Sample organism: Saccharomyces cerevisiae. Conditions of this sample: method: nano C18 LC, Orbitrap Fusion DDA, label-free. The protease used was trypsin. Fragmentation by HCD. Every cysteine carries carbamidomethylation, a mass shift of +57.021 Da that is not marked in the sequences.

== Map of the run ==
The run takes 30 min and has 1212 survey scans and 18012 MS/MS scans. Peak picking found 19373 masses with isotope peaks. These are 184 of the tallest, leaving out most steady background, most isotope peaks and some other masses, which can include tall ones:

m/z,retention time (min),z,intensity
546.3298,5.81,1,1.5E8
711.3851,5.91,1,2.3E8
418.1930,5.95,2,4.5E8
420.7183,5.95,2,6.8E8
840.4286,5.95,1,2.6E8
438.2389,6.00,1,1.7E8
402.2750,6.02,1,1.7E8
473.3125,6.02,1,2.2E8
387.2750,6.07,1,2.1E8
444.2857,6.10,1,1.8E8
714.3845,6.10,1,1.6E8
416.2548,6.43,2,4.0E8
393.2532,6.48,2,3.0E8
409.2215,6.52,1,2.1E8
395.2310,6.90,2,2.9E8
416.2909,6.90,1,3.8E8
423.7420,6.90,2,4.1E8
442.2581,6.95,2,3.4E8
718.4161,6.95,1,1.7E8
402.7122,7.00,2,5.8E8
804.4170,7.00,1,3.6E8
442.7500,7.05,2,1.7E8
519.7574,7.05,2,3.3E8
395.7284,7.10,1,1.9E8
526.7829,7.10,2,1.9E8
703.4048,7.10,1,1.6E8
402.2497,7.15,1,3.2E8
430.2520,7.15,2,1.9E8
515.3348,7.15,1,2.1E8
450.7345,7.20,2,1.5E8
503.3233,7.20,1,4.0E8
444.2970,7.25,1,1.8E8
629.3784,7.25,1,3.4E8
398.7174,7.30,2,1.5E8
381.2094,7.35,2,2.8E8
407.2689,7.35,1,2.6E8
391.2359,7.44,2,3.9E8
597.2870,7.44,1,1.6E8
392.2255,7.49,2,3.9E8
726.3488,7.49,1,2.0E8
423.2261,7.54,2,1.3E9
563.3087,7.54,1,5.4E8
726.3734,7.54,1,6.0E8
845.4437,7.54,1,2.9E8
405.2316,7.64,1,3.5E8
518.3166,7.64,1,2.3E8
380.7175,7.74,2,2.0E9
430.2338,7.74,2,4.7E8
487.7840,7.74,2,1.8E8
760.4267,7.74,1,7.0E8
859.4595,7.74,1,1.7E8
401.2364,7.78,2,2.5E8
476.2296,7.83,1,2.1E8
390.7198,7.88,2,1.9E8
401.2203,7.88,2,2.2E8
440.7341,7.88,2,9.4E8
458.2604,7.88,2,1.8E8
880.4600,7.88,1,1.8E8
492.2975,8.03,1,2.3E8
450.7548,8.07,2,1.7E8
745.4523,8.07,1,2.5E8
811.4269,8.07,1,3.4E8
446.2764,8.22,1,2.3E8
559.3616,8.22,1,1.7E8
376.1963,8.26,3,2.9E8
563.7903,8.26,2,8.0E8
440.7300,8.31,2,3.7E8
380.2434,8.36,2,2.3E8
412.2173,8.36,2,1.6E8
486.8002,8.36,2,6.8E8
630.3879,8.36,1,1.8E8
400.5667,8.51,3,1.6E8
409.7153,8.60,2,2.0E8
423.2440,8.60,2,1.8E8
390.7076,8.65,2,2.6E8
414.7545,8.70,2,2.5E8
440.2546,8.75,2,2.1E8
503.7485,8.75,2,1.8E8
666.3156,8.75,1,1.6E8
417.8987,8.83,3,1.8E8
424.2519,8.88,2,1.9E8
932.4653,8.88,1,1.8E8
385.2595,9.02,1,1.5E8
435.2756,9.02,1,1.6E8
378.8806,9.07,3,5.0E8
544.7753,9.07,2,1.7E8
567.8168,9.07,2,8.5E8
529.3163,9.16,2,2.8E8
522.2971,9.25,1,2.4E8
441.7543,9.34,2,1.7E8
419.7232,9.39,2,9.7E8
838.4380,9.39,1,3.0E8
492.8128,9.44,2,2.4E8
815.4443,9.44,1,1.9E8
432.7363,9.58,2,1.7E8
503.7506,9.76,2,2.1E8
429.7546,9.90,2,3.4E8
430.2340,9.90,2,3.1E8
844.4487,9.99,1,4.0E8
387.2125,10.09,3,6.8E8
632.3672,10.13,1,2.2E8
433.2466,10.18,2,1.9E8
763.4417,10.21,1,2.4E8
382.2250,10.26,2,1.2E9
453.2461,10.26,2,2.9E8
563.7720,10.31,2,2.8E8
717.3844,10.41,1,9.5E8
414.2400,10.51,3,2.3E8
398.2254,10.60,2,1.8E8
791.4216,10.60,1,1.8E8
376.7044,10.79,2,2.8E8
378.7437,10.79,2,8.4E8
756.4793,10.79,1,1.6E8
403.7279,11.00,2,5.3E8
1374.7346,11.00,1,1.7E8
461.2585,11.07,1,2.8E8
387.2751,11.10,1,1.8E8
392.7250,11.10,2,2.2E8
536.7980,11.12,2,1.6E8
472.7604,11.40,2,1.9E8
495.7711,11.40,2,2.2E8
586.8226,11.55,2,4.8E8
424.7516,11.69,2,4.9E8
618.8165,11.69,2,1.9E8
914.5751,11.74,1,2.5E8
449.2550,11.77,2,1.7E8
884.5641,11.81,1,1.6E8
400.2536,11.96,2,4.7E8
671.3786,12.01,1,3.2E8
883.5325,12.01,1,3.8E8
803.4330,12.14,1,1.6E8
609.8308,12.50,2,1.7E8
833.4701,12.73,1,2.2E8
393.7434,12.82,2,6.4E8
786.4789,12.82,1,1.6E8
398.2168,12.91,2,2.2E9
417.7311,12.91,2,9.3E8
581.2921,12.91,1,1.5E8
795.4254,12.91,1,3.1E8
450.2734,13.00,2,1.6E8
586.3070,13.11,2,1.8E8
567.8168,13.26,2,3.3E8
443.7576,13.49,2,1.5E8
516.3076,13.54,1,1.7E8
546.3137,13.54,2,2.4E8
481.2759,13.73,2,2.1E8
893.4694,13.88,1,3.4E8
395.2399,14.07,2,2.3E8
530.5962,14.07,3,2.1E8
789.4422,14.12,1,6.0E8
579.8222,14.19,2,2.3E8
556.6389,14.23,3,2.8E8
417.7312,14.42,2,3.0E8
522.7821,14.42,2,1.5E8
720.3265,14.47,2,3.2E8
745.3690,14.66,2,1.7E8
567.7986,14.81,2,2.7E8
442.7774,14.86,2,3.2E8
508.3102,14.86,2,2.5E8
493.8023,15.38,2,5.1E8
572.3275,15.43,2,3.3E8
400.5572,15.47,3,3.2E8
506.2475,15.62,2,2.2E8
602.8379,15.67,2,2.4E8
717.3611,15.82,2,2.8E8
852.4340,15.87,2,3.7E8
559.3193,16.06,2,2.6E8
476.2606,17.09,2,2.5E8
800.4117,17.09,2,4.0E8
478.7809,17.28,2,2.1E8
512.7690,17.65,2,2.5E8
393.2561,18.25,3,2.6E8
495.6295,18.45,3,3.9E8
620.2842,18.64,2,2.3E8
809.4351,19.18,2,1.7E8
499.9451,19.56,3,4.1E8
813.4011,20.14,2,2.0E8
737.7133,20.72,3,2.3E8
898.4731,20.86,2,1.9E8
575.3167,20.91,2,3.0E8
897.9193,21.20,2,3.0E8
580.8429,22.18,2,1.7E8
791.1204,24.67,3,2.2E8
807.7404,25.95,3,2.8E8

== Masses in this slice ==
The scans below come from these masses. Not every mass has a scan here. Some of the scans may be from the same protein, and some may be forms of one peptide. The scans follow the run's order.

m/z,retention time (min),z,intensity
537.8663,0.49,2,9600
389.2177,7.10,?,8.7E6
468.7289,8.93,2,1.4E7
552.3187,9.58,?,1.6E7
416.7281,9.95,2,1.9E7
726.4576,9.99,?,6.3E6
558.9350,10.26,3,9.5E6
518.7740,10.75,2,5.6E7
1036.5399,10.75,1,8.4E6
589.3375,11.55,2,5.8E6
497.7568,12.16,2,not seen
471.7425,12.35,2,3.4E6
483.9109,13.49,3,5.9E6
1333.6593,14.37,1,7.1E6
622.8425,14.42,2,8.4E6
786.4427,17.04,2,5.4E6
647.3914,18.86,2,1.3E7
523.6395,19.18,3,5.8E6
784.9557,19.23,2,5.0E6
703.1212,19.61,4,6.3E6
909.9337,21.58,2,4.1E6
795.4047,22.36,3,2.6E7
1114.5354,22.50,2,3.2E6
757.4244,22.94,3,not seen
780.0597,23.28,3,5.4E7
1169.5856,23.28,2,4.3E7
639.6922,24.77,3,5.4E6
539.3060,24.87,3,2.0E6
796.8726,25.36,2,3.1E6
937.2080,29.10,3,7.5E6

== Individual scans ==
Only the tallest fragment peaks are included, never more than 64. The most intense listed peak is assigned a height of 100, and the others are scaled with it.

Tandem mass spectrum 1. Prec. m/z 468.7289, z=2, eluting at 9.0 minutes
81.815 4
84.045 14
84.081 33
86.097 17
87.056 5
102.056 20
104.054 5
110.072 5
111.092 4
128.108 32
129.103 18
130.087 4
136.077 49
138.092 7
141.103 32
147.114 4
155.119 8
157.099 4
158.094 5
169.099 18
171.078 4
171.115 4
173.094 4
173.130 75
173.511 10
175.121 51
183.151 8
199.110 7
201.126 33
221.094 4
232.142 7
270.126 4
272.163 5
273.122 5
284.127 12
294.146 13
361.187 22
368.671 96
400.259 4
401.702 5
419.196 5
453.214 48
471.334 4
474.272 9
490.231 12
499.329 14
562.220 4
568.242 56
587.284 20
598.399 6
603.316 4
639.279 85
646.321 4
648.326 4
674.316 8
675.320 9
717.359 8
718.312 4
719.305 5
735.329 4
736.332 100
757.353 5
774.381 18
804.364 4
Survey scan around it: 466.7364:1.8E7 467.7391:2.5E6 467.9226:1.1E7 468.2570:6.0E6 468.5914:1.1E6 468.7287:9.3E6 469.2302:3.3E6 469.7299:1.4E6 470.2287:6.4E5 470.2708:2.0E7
Best hit: VTPADYDR
Probability correct: 99%
Explained peaks: {"imm Y": 136.077, "internal PA-CO": 141.103, "y1-NH3": 158.094, "internal PA": 169.099, "internal TP-CO": 171.115, "a2": 173.130, "y1": 175.121, "internal TP": 199.110, "b2": 201.126, "y2-NH3": 273.122, "internal PAD": 284.127, "y6^2": 368.671, "y7^2": 419.196, "y3": 453.214, "internal PADYD": 562.220, "y4": 568.242, "y5": 639.279, "y6-NH3": 719.305, "y6": 736.332}

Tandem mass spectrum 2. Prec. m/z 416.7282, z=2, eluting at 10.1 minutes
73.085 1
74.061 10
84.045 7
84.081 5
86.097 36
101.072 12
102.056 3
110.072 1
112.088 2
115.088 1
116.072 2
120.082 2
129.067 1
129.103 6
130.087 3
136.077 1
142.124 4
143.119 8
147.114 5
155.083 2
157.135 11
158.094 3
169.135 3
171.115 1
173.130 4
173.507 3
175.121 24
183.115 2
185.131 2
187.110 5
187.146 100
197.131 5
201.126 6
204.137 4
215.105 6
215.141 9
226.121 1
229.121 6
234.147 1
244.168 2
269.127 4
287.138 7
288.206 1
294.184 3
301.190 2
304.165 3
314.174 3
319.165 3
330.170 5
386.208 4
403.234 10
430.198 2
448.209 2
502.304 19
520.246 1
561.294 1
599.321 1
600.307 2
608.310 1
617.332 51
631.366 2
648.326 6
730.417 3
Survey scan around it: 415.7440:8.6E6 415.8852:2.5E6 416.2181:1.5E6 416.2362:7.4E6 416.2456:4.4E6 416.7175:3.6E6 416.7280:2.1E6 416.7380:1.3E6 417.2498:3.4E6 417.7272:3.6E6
Best hit: ALSLEDGK
Probability correct: 99%
Explained peaks: {"imm E-H2O": 84.045, "imm K-NH3": 84.081, "imm L/I": 86.097, "imm E": 102.056, "y1-H2O": 129.103, "y1-NH3": 130.087, "y1": 147.114, "a2": 157.135, "b2": 185.131, "y2-NH3": 187.110, "y2": 204.137, "a3": 244.168, "y3": 319.165, "y4-H2O": 430.198, "y4": 448.209, "y5": 561.294, "y6": 648.326}

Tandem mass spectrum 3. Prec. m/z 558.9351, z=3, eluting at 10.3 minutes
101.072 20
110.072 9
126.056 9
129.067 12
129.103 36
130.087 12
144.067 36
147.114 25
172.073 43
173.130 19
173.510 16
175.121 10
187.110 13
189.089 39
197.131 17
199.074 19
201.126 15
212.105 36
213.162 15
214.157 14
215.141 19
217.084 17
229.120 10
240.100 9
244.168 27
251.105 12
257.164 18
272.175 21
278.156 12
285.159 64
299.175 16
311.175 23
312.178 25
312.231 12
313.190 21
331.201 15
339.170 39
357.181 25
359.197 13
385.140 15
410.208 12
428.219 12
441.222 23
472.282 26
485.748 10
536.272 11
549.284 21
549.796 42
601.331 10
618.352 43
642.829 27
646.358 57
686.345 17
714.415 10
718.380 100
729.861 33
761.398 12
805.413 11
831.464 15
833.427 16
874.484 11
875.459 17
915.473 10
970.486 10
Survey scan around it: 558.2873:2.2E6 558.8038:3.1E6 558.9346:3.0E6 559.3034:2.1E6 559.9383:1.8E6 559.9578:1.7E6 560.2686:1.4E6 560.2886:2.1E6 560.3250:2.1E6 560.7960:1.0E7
Best hit: DTSSGGVTHANEQLMK
Probability correct: 99%
Explained peaks: {"imm Q": 101.072, "imm H": 110.072, "y1-H2O": 129.103, "y1-NH3": 130.087, "y1": 147.114, "a2": 189.089, "b2-H2O": 199.074, "b2": 217.084, "y2": 278.156, "y8^2": 485.748, "y9^2": 536.272, "y12^2": 642.829, "y13^2": 686.345, "y14^2": 729.861, "y7": 833.427, "y8": 970.486}

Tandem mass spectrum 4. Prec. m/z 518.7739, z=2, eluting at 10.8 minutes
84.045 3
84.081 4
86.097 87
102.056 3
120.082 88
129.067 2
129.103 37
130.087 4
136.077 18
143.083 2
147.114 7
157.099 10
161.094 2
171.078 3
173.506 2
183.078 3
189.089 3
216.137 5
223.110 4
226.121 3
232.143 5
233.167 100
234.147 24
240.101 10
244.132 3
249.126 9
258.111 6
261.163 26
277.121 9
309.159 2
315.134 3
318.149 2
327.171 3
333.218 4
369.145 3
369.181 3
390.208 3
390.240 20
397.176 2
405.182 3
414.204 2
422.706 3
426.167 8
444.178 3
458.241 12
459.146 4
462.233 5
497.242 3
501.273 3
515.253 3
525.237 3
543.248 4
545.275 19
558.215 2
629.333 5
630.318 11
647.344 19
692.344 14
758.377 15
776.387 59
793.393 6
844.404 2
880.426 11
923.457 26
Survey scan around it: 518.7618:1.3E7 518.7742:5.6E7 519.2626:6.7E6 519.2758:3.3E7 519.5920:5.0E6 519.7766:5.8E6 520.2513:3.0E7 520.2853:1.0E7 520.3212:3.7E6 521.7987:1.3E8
Best hit: LFEQEGVSK
Probability correct: 99%
Explained peaks: {"imm E-H2O": 84.045, "imm K-NH3": 84.081, "imm L/I": 86.097, "imm E": 102.056, "imm F": 120.082, "y1-H2O": 129.103, "y1-NH3": 130.087, "y1": 147.114, "internal GV": 157.099, "y2-H2O": 216.137, "internal GVS-H2O": 226.121, "a2": 233.167, "y2": 234.147, "internal EQ-H2O": 240.101, "internal GVS": 244.132, "internal FE-CO": 249.126, "internal EQ": 258.111, "b2": 261.163, "internal FE": 277.121, "internal QEG": 315.134, "y3": 333.218, "b3": 390.208, "y4": 390.240, "internal FEQ": 405.182, "internal QEGV": 414.204, "internal EQEG": 444.178, "y8^2": 462.233, "y5-H2O": 501.273, "y6-H2O": 629.333, "y6-NH3": 630.318, "y6": 647.344, "y7-H2O": 758.377, "y7": 776.387, "y8": 923.457}

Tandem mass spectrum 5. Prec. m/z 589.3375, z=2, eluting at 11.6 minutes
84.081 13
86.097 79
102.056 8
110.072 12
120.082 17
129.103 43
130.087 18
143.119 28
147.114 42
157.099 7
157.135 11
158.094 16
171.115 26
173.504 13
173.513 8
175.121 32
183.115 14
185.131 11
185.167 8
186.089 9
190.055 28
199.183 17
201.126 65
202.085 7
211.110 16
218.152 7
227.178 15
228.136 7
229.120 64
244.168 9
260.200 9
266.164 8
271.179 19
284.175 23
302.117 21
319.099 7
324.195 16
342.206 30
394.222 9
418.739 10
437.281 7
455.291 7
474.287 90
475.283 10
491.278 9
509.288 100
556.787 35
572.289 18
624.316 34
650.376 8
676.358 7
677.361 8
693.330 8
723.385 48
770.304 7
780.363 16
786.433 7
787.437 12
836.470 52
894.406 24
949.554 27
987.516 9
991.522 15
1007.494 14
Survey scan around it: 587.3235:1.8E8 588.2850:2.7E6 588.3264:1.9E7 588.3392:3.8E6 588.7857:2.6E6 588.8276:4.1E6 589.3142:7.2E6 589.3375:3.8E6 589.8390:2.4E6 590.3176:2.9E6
Best hit: EVILVDPQHK
Probability correct: 99%
Explained peaks: {"imm K-NH3": 84.081, "imm L/I": 86.097, "a1": 102.056, "imm H": 110.072, "y1-H2O": 129.103, "y1-NH3": 130.087, "y1": 147.114, "internal IL-CO": 199.183, "a2": 201.126, "b2-H2O": 211.110, "internal IL": 227.178, "b2": 229.120, "y2-H2O": 266.164, "y2": 284.175, "b3-H2O": 324.195, "b3": 342.206, "y3-H2O": 394.222, "y7^2": 418.739, "b4-H2O": 437.281, "b4": 455.291, "y8^2": 475.283, "y4-H2O": 491.278, "y4": 509.288, "y5": 624.316, "y6": 723.385, "y7": 836.470, "y8": 949.554}

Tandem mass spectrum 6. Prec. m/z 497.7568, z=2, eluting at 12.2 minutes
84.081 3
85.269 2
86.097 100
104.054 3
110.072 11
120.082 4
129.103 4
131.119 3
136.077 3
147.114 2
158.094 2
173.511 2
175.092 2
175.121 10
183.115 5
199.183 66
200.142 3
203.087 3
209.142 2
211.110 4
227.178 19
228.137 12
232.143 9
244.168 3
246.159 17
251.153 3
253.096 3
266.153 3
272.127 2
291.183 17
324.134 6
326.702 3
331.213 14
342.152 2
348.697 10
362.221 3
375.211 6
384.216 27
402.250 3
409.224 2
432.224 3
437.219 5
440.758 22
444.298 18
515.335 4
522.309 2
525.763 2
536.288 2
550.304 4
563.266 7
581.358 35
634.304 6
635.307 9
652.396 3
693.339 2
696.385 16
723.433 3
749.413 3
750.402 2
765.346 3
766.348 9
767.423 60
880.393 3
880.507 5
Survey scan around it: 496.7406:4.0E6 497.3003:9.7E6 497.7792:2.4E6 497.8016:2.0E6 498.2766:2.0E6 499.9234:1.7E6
Best hit: STLGEFNAR
Probability correct: 90%
Explained peaks: {"imm L/I": 86.097, "imm F": 120.082, "y1-NH3": 158.094, "y1": 175.121, "y2": 246.159, "b6": 635.307, "y6": 693.339}

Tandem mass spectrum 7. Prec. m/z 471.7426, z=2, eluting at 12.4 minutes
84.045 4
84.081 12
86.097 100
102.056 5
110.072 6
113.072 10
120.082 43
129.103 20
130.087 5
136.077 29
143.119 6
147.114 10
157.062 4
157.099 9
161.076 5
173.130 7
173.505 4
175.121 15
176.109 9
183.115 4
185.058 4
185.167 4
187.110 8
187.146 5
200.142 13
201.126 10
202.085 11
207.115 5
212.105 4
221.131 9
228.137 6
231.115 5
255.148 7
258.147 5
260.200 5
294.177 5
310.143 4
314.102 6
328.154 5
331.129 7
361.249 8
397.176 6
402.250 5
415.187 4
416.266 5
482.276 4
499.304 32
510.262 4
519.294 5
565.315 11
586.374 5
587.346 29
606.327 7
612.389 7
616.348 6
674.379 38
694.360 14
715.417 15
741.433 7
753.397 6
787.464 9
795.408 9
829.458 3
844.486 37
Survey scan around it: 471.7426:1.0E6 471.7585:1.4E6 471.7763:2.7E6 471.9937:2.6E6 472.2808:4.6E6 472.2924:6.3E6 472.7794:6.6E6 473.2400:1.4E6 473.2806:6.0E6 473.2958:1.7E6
Best hit: FTEYLNR
Probability correct: 99%
Explained peaks: {"imm E-H2O": 84.045, "imm L/I": 86.097, "imm E": 102.056, "imm F": 120.082, "imm Y": 136.077, "y1": 175.121, "a2": 221.131, "b2-H2O": 231.115, "y3": 402.250, "y4": 565.315, "y5": 694.360, "y6": 795.408}

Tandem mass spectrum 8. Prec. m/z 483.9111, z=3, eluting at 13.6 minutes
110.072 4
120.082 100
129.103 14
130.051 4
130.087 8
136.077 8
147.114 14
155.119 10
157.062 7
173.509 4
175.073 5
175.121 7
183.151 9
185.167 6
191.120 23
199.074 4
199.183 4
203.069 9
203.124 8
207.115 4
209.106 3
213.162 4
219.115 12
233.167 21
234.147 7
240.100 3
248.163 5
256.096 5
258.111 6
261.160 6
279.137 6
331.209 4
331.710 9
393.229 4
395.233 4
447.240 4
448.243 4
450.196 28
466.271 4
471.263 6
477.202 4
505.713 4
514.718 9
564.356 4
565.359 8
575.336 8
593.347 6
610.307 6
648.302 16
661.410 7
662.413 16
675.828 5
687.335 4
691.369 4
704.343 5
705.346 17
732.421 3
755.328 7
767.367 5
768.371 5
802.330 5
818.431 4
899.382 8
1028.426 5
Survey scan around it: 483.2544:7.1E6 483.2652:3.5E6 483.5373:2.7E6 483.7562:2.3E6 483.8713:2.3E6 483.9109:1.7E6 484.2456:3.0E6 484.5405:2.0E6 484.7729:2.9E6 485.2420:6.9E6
Best hit: VMYDHLETNISK
Probability correct: 90%
Explained peaks: {"imm H": 110.072, "y1-H2O": 129.103, "y1-NH3": 130.087, "imm Y": 136.077, "y1": 147.114, "a2": 203.124, "y2": 234.147, "y8^2": 471.263, "y10^2": 610.307, "y11^2": 675.828, "y6": 691.369}

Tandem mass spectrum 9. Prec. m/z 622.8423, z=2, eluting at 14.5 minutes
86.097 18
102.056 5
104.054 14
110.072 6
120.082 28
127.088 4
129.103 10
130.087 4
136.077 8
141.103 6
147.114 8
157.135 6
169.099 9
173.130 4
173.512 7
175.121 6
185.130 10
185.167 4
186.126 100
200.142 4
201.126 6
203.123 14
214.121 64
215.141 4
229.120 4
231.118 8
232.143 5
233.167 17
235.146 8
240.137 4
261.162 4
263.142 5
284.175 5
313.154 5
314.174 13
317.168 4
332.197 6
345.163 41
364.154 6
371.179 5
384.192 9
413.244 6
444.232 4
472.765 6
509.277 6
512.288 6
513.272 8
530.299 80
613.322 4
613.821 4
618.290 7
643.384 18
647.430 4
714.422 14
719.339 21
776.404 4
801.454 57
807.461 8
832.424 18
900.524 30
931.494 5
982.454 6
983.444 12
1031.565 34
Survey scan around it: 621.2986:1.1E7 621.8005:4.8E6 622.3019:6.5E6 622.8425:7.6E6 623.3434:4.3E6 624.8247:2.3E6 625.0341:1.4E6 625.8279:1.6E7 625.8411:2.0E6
Best hit: NVMVSALPTNAK
Probability correct: 99%
Explained peaks: {"imm L/I": 86.097, "imm M": 104.054, "y1-H2O": 129.103, "y1-NH3": 130.087, "y1": 147.114, "internal AL-CO": 157.135, "internal AL": 185.130, "a2": 186.126, "y2-H2O": 200.142, "y2-NH3": 201.126, "internal VM-CO": 203.123, "b2": 214.121, "internal VM": 231.118, "internal PTN": 313.154, "a3": 317.168, "y3": 332.197, "b3": 345.163, "internal PTNA": 384.192, "b4": 444.232, "y5-H2O": 512.288, "y5-NH3": 513.272, "y5": 530.299, "y6": 643.384, "y7": 714.422, "y8": 801.454, "y9": 900.524, "y10": 1031.565}

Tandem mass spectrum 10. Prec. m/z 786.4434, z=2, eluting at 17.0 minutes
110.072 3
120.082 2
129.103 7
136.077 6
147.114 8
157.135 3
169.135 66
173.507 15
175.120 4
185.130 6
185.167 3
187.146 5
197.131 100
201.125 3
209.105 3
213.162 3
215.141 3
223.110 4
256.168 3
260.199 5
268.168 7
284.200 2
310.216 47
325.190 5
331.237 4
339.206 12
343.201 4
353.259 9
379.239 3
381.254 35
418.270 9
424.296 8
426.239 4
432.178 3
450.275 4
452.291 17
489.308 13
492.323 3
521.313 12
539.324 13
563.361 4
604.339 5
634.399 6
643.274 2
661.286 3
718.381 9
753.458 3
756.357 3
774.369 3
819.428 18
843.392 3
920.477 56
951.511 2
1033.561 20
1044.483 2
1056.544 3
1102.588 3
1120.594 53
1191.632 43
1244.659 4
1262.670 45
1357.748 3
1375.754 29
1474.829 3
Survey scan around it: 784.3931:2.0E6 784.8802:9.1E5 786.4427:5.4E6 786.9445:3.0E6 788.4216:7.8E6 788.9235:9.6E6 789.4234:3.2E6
Best hit: PVIAASITTNDASAIK
Probability correct: 99%
Explained peaks: {"y1-H2O": 129.103, "y1": 147.114, "internal IA-CO": 157.135, "a2": 169.135, "internal IA": 185.130, "internal VI-CO": 185.167, "internal IT-CO": 187.146, "b2": 197.131, "internal SI": 201.125, "internal VI": 213.162, "internal IT": 215.141, "internal IAA": 256.168, "y2": 260.199, "internal VIA": 284.200, "b3": 310.216, "y3": 331.237, "internal IAAS": 343.201, "a4": 353.259, "b4": 381.254, "y4": 418.270, "a5": 424.296, "internal TTND": 432.178, "b5": 452.291, "y5": 489.308, "b6-H2O": 521.313, "b6": 539.324, "y6": 604.339, "b7-H2O": 634.399, "y7": 718.381, "b8": 753.458, "y8": 819.428, "y9": 920.477, "y10": 1033.561, "y11-H2O": 1102.588, "y11": 1120.594, "y12": 1191.632, "y13-H2O": 1244.659, "y13": 1262.670, "y14-H2O": 1357.748, "y14": 1375.754, "y15": 1474.829}

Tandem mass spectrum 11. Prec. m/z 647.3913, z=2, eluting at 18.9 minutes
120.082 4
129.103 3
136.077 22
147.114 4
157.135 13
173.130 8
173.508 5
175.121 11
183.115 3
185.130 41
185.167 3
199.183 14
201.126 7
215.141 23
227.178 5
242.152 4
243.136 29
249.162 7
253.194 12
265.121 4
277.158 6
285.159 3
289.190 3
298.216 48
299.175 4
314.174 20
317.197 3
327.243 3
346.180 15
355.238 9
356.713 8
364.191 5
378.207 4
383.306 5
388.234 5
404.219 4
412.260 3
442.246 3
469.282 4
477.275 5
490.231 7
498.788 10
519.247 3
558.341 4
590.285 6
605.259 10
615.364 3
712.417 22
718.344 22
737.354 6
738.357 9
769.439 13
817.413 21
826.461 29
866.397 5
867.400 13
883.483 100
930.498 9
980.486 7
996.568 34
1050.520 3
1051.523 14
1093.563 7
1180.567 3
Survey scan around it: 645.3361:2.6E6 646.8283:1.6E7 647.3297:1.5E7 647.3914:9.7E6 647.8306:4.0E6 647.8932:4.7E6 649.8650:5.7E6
Best hit: LAIIGGGPGGLAAAR
Probability correct: 99%
Explained peaks: {"a2": 157.135, "y1": 175.121, "b2": 185.130, "internal II-CO": 199.183, "internal II": 227.178, "internal GLA": 242.152, "internal IGGG": 285.159, "b3": 298.216, "internal GGLA": 299.175, "y3": 317.197, "internal AIIG": 355.238, "y8^2": 356.713, "y4": 388.234, "y11^2": 442.246, "y12^2": 498.788, "y6": 558.341, "y7": 615.364, "y8": 712.417, "y9": 769.439, "y10": 826.461, "y11": 883.483, "y12": 996.568}

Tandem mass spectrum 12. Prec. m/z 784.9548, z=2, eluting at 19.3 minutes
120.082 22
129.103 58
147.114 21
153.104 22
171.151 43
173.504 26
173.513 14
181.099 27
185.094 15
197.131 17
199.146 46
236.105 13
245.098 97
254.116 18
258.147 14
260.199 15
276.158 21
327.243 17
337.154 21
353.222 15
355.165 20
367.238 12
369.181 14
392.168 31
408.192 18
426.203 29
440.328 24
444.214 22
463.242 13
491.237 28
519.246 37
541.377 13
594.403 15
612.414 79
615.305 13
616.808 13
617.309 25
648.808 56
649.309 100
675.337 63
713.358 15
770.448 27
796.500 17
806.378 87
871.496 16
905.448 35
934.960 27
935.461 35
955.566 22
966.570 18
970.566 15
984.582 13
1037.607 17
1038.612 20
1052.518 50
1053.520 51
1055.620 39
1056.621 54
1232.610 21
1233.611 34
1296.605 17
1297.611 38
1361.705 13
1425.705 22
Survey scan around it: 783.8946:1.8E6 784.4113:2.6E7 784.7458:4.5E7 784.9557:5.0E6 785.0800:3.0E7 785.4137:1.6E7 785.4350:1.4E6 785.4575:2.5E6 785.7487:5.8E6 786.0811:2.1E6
Best hit: KLEDLVTPAGAVDLK
Probability correct: 90%
Explained peaks: {"y1-H2O": 129.103, "y1": 147.114, "y2": 260.199, "b3-H2O": 353.222, "y8": 770.448, "y9": 871.496, "y10": 970.566}

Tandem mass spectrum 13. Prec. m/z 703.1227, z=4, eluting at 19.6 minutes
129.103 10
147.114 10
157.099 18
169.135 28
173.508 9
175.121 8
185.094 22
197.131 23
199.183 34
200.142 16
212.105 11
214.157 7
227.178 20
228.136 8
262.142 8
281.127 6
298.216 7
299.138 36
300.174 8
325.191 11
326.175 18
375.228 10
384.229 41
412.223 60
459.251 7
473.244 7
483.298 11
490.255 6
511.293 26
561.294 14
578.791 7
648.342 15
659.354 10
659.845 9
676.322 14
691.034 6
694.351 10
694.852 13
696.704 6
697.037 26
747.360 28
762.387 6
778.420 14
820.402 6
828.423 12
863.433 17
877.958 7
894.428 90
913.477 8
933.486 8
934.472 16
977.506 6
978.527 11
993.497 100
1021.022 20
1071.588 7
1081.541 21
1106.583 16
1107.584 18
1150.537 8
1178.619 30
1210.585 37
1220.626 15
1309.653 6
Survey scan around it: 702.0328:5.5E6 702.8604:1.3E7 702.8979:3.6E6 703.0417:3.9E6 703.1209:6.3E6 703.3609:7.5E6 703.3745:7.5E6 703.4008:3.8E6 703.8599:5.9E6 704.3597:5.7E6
Best hit: LWEALGVSGAAVDDEPKPVTNEDIKR
Probability correct: 90%
Explained peaks: {"y1": 175.121, "y3-NH3^2": 200.142, "b2": 300.174, "y14^2": 828.423, "y15^2": 877.958, "y18^2": 977.506, "y19^2": 1021.022, "y9": 1071.588}
Further peaks fit a co-eluting peptide: SPNIVFADADLDK, charge 2, m/z 702.86; its peaks: y1 147.114, b2 185.094, y2 262.142, b3 299.138, y3 375.228, b4 412.223, y4 490.255, b5 511.293, y5 561.294, y6 676.322, y7 747.360, y8 894.428, y9 993.497, y10 1106.583, y11 1220.626

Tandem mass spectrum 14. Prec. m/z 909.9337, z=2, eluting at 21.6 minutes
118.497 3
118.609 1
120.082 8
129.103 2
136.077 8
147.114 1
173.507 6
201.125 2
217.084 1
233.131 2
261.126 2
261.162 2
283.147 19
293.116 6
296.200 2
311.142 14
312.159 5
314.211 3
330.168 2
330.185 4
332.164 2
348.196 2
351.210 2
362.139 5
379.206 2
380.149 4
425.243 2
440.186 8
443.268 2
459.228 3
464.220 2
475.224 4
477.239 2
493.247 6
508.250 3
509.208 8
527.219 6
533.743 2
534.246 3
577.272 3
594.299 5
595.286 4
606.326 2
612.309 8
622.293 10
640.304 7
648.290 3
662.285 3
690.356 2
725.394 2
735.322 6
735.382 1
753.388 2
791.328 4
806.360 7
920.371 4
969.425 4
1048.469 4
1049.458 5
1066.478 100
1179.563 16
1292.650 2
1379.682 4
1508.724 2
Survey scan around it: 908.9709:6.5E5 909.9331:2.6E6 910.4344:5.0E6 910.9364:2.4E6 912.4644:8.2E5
Best hit: FYESLIPYASNEEEK
Probability correct: 99%
Explained peaks: {"imm F": 120.082, "y1-H2O": 129.103, "imm Y": 136.077, "y1": 147.114, "internal SL": 201.125, "internal ES": 217.084, "internal PY-CO": 233.131, "internal PY": 261.126, "a2": 283.147, "internal YE": 293.116, "internal SLI-H2O": 296.200, "b2": 311.142, "internal ESL-H2O": 312.159, "internal SLI": 314.211, "internal ESL": 330.168, "internal PYA": 332.164, "internal YES-H2O": 362.139, "internal YES": 380.149, "b3": 440.186, "b4-H2O": 509.208, "b4": 527.219, "y9^2": 533.743, "y4": 534.246, "a5": 612.309, "b5-H2O": 622.293, "b5": 640.304, "y5": 648.290, "internal PYASNE": 662.285, "a6": 725.394, "y6": 735.322, "b6-H2O": 735.382, "b6": 753.388, "y7": 806.360, "y8": 969.425, "y9-H2O": 1048.469, "y9-NH3": 1049.458, "y9": 1066.478, "y10": 1179.563, "y11": 1292.650, "y12": 1379.682, "y13": 1508.724}

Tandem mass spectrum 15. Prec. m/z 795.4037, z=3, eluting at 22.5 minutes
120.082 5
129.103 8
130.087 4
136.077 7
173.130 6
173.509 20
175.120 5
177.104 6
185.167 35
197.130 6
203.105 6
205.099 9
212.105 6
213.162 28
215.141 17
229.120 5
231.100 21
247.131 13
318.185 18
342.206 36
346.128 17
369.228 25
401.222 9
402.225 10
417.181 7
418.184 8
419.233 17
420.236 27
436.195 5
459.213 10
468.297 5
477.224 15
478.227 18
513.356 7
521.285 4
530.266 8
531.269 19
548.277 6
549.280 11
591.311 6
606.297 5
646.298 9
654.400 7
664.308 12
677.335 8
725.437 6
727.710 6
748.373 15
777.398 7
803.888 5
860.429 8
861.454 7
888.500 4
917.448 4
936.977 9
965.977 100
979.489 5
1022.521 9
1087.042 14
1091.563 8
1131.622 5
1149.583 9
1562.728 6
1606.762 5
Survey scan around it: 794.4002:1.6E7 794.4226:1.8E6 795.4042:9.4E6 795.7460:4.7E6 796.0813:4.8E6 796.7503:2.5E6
Best hit: no peptide assigned

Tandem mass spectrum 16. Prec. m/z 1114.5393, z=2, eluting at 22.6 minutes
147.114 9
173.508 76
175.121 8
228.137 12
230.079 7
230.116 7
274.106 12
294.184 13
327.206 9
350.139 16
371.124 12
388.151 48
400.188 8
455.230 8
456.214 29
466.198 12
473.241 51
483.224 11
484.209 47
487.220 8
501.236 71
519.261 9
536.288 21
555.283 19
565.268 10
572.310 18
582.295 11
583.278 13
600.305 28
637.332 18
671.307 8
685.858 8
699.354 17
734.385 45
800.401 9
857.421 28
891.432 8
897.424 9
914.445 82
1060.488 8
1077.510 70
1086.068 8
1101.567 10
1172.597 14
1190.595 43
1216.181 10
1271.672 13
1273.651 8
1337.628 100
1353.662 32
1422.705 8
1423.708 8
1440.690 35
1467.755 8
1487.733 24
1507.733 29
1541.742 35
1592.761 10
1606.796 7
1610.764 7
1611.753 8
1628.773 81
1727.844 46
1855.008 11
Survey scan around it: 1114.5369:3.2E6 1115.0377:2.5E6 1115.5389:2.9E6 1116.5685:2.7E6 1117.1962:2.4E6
Best hit: LSSSSCVGLPTCGLAFAESER
Probability correct: 50%
Alternatives: something else 50%
Explained peaks: {"y1": 175.121, "b9": 891.432, "y12": 1337.628, "y14": 1507.733, "y15": 1606.796}

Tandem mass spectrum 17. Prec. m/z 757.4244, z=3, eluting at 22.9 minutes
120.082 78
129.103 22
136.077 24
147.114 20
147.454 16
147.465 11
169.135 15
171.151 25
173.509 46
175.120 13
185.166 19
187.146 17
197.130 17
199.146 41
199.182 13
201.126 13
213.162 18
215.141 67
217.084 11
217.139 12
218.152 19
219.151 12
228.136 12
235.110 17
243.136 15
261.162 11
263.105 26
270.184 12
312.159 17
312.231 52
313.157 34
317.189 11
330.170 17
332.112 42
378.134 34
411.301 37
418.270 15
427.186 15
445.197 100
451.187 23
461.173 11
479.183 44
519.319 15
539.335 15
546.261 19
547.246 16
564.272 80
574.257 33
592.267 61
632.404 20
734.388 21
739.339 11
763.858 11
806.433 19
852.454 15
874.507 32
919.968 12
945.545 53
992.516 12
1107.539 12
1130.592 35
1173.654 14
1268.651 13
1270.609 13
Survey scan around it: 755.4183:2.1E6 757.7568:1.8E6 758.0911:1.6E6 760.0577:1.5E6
Best hit: VVIVVGNGSSGQDIANQLTTVAK
Probability correct: 99%
Explained peaks: {"y1-H2O": 129.103, "y1": 147.114, "a2": 171.151, "b2": 199.146, "y2-NH3": 201.126, "y2": 218.152, "b3": 312.231, "b4": 411.301, "y4": 418.270, "y5": 519.319, "y6": 632.404, "y8": 874.507, "y9": 945.545, "y11": 1173.654}

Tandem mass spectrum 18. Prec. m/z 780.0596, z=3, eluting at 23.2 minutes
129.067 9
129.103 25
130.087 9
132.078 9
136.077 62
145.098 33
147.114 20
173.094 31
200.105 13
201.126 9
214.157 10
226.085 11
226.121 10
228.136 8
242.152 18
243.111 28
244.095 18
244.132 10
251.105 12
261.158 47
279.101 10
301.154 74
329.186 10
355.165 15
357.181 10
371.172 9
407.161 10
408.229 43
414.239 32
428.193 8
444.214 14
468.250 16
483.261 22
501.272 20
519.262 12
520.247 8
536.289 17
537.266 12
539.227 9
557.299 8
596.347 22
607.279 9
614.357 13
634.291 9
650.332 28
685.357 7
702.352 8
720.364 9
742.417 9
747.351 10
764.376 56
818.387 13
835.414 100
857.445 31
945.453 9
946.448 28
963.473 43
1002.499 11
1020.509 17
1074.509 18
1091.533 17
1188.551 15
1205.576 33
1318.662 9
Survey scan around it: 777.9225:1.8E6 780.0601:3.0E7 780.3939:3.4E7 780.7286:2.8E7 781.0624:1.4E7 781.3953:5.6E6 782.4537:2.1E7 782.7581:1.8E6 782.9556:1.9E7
Best hit: TAQLSLQDYLNQQANNQFNK
Probability correct: 99%
Explained peaks: {"y1-H2O": 129.103, "y1-NH3": 130.087, "imm Y": 136.077, "a2": 145.098, "y1": 147.114, "b2": 173.094, "internal AQ": 200.105, "internal LS": 201.126, "internal QL-CO": 214.157, "internal LN": 228.136, "internal QL": 242.152, "internal NQ": 243.111, "internal QD": 244.095, "y2-NH3": 244.132, "internal DY-CO": 251.105, "y2": 261.158, "internal DY": 279.101, "b3": 301.154, "internal QLS": 329.186, "internal LQD": 357.181, "internal NQQ": 371.172, "internal QDY": 407.161, "y3": 408.229, "b4": 414.239, "internal QANN": 428.193, "internal SLQD": 444.214, "b5-H2O": 483.261, "b5": 501.272, "y4-NH3": 519.262, "internal LQDY": 520.247, "y4": 536.289, "b6-H2O": 596.347, "b6": 614.357, "y5": 650.332, "b7": 742.417, "y6-NH3": 747.351, "y6": 764.376, "y7-NH3": 818.387, "y7": 835.414, "b8": 857.445, "y8-NH3": 946.448, "y8": 963.473, "b9-H2O": 1002.499, "b9": 1020.509, "y9-NH3": 1074.509, "y9": 1091.533, "y10-NH3": 1188.551, "y10": 1205.576, "y11": 1318.662}

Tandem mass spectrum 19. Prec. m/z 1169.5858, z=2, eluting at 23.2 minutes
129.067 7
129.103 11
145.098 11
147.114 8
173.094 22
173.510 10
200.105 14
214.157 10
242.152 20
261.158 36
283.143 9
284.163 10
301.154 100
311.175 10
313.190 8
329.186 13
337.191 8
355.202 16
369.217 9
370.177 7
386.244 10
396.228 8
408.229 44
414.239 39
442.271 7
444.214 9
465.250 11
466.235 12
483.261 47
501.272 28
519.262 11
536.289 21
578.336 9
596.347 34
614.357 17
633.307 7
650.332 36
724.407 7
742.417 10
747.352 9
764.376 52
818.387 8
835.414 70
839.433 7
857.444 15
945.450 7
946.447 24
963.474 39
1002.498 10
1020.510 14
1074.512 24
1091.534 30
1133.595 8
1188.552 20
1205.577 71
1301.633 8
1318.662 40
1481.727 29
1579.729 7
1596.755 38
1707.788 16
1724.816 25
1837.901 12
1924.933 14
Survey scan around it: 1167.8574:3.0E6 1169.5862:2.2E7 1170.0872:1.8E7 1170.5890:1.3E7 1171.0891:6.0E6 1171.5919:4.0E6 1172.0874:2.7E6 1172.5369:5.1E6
Same neutral mass as scan 18, in a different charge state and at about the same time. Recurring here: scan 18's y4, y5, y6, y7, y8, y9, y10 and y11.
Best hit: TAQLSLQDYLNQQANNQFNK
Probability correct: 99%
Explained peaks: {"y1-H2O": 129.103, "a2": 145.098, "y1": 147.114, "b2": 173.094, "internal AQ": 200.105, "internal QL-CO": 214.157, "internal QL": 242.152, "y2": 261.158, "b3-H2O": 283.143, "b3": 301.154, "internal QLS-H2O": 311.175, "internal AQL": 313.190, "internal QLS": 329.186, "a4": 386.244, "b4-H2O": 396.228, "y3": 408.229, "b4": 414.239, "internal QLSL": 442.271, "internal SLQD": 444.214, "b5-H2O": 483.261, "b5": 501.272, "y4-NH3": 519.262, "y4": 536.289, "b6-H2O": 596.347, "b6": 614.357, "y5-NH3": 633.307, "y5": 650.332, "b7-H2O": 724.407, "b7": 742.417, "y6-NH3": 747.352, "y6": 764.376, "y7-NH3": 818.387, "y7": 835.414, "b8-H2O": 839.433, "b8": 857.444, "y8-NH3": 946.447, "y8": 963.474, "b9-H2O": 1002.498, "b9": 1020.510, "y9-NH3": 1074.512, "y9": 1091.534, "b10": 1133.595, "y10-NH3": 1188.552, "y10": 1205.577, "y11-NH3": 1301.633, "y11": 1318.662, "y12": 1481.727, "y13-NH3": 1579.729, "y13": 1596.755, "y14-NH3": 1707.788, "y14": 1724.816, "y15": 1837.901, "y16": 1924.933}

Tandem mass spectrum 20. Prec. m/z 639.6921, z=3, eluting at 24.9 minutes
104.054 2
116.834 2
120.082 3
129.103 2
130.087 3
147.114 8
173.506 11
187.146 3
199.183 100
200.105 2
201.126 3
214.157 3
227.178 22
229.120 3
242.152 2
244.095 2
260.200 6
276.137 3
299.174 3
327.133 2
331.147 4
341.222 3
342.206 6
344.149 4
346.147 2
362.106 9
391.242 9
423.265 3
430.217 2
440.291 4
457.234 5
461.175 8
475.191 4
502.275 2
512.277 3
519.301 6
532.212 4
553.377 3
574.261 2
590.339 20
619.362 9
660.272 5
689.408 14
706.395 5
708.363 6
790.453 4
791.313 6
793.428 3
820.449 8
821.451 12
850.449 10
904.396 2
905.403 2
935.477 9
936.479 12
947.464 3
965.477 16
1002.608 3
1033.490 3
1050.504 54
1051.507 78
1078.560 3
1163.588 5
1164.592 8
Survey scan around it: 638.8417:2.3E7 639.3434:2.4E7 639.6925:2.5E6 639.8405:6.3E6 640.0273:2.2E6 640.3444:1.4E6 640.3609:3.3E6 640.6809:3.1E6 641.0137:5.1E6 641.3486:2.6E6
Best hit: QIVVIGQTLDGSSPSFLR
Probability correct: 90%
Explained peaks: {"imm F": 120.082, "a2": 214.157, "b2": 242.152, "b3": 341.222, "b4-NH3": 423.265, "b4": 440.291, "b5": 553.377, "y5": 619.362, "y6": 706.395, "y7": 793.428, "y8": 850.449, "y9-H2O": 947.464, "y9": 965.477, "y10": 1078.560}

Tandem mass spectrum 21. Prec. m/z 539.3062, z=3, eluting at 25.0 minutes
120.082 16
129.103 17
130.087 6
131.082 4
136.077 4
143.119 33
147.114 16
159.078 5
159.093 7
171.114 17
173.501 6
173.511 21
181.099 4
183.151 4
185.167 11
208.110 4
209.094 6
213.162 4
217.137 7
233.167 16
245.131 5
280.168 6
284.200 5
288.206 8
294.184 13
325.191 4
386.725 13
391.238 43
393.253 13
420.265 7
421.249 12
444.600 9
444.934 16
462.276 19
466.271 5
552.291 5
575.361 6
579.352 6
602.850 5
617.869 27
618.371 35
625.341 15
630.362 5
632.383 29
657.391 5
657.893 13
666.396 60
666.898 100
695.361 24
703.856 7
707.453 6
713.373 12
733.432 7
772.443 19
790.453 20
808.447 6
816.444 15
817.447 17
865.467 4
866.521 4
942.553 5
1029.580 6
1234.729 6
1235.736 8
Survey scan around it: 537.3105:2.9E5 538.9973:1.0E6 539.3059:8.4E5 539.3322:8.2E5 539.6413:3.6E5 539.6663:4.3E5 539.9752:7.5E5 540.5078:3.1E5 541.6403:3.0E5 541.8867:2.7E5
Best hit: QPVIMSGLGTGLAPFK
Probability correct: 99%
Explained peaks: {"imm F": 120.082, "y1-H2O": 129.103, "y1-NH3": 130.087, "y1": 147.114, "b2-H2O": 208.110, "b2-NH3": 209.094, "y2": 294.184, "b3": 325.191, "y8-H2O^2": 386.725, "y3": 391.238, "b4-H2O": 420.265, "b4-NH3": 421.249, "y4": 462.276, "b5-NH3": 552.291, "y5": 575.361, "y6": 632.383, "b7-H2O": 695.361, "b7": 713.373, "y7": 733.432, "y8-H2O": 772.443, "y8": 790.453, "b8-H2O": 808.447, "b9-H2O": 865.467, "y10-H2O": 942.553, "y11-H2O": 1029.580}

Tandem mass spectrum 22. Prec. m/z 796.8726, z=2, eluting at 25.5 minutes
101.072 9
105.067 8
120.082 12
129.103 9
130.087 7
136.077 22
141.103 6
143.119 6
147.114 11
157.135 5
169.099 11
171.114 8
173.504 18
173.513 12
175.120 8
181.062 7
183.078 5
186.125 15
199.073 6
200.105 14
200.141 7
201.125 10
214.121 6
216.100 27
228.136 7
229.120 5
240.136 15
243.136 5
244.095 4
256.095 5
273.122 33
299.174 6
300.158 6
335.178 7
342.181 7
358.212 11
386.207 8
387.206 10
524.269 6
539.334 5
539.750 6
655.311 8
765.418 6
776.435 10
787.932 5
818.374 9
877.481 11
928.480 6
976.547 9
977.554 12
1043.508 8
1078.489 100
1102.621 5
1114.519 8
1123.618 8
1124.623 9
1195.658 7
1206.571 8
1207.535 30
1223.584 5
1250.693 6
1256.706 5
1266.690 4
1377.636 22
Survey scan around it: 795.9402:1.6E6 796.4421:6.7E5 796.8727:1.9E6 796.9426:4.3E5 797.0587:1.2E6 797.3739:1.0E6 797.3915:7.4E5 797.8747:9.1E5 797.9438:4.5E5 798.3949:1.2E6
Best hit: SQGLEPYYMFMAR
Probability correct: 99%
Explained peaks: {"imm Q": 101.072, "imm F": 120.082, "imm Y": 136.077, "internal GL-CO": 143.119, "internal GL": 171.114, "y1": 175.120, "b2-NH3": 199.073, "b2": 216.100, "internal LE": 243.136, "b3-NH3": 256.095, "b3": 273.122, "internal QGL": 299.174, "internal GLE": 300.158, "a4": 358.212, "b4": 386.207, "y4": 524.269, "y8^2": 539.750, "y5": 655.311, "y6": 818.374, "y8": 1078.489, "y9": 1207.535, "y11": 1377.636}

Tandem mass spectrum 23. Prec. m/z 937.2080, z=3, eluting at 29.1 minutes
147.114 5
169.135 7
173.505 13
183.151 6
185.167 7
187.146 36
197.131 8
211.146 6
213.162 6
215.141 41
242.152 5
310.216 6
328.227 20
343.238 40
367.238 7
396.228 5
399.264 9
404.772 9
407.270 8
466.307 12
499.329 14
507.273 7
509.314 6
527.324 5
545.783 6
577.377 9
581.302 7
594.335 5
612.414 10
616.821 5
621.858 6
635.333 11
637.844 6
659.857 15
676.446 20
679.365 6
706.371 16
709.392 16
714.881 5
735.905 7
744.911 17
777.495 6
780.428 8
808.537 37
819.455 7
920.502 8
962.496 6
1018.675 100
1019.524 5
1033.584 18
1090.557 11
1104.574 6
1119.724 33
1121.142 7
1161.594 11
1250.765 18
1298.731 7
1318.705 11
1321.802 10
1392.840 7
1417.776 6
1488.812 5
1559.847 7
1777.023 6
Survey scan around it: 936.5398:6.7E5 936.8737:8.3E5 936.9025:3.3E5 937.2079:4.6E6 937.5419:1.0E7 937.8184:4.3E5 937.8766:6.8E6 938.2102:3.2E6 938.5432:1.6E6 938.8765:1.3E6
Best hit: TIIAGAGGAAHLPGMVAAMTPLPVIGVPVK
Probability correct: 99%
Explained peaks: {"y1": 147.114, "internal LP-CO": 183.151, "internal VI-CO": 185.167, "a2": 187.146, "b2-H2O": 197.131, "internal LP": 211.146, "internal VI": 213.162, "b2": 215.141, "internal IAG": 242.152, "b3-H2O": 310.216, "b3": 328.227, "y3": 343.238, "internal PVIG": 367.238, "b4": 399.264, "y8^2": 404.772, "internal PLPV": 407.270, "internal PVIGV": 466.307, "y5": 499.329, "b6-H2O": 509.314, "b6": 527.324, "internal PLPVIG": 577.377, "b14^2": 594.335, "y6": 612.414, "b15^2": 659.857, "b16^2": 709.392, "b17-H2O^2": 735.905, "b17^2": 744.911, "b18^2": 780.428, "y8": 808.537, "b11": 920.502, "y10": 1018.675, "b12": 1033.584, "y11": 1119.724, "y12": 1250.765, "b15": 1318.705, "y13": 1321.802, "y14": 1392.840, "b16": 1417.776, "b17": 1488.812, "b18": 1559.847, "y18": 1777.023}

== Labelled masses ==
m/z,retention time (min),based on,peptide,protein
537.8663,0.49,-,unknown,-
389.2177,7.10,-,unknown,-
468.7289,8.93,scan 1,VTPADYDR,MET10
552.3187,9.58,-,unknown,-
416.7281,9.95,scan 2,ALSLEDGK,MET10
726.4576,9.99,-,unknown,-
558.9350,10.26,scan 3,DTSSGGVTHANEQLMK,MET5
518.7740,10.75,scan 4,LFEQEGVSK,TAL1
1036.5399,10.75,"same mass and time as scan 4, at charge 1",LFEQEGVSK,TAL1
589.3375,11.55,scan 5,EVILVDPQHK,RPL15A (or a close relative)
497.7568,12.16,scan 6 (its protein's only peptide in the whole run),STLGEFNAR,MDN1 (rests on one peptide)
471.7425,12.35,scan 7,FTEYLNR,VPS4
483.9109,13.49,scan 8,VMYDHLETNISK,FMO1
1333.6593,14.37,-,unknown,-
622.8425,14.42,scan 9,NVMVSALPTNAK,MET5
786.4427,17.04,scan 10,PVIAASITTNDASAIK,SNU13
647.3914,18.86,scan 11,LAIIGGGPGGLAAAR,FMO1
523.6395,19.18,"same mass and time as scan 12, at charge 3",KLEDLVTPAGAVDLK,MET10
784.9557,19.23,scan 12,KLEDLVTPAGAVDLK,MET10
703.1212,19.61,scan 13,LWEALGVSGAAVDDEPKPVTNEDIKR,MET5
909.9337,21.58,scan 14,FYESLIPYASNEEEK,MET10
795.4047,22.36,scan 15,unknown,-
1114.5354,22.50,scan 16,LSSSSCVGLPTCGLAFAESER (only a guess),"MET5, if the peptide is right"
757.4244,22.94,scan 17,VVIVVGNGSSGQDIANQLTTVAK,FMO1
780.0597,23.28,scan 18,TAQLSLQDYLNQQANNQFNK,STM1
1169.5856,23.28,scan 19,TAQLSLQDYLNQQANNQFNK,STM1
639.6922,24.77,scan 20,QIVVIGQTLDGSSPSFLR,MET10
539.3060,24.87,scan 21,QPVIMSGLGTGLAPFK,MET10
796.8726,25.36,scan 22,SQGLEPYYMFMAR,MET5
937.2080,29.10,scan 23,TIIAGAGGAAHLPGMVAAMTPLPVIGVPVK,ADE2

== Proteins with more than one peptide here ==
- Scans 1, 2, 12, 14, 20 and 21: 6 peptides of Sulfite reductase [NADPH] flavoprotein component (MET10, P39692). These scans cover residues 301-318, 394-401, 661-668, 750-764, 766-780 and 883-898 of its 1035 residues.
- Scans 3, 9, 13 and 22: 4 peptides of Sulfite reductase [NADPH] subunit beta (MET5, P47169). These scans cover residues 830-855, 870-885, 903-915 and 985-996 of its 1442 residues. Scan 16 may belong here too.
- Scans 8, 11 and 17: 3 peptides of Thiol-specific monooxygenase (FMO1, P38866). These scans cover residues 9-23, 58-69 and 190-212 of its 432 residues.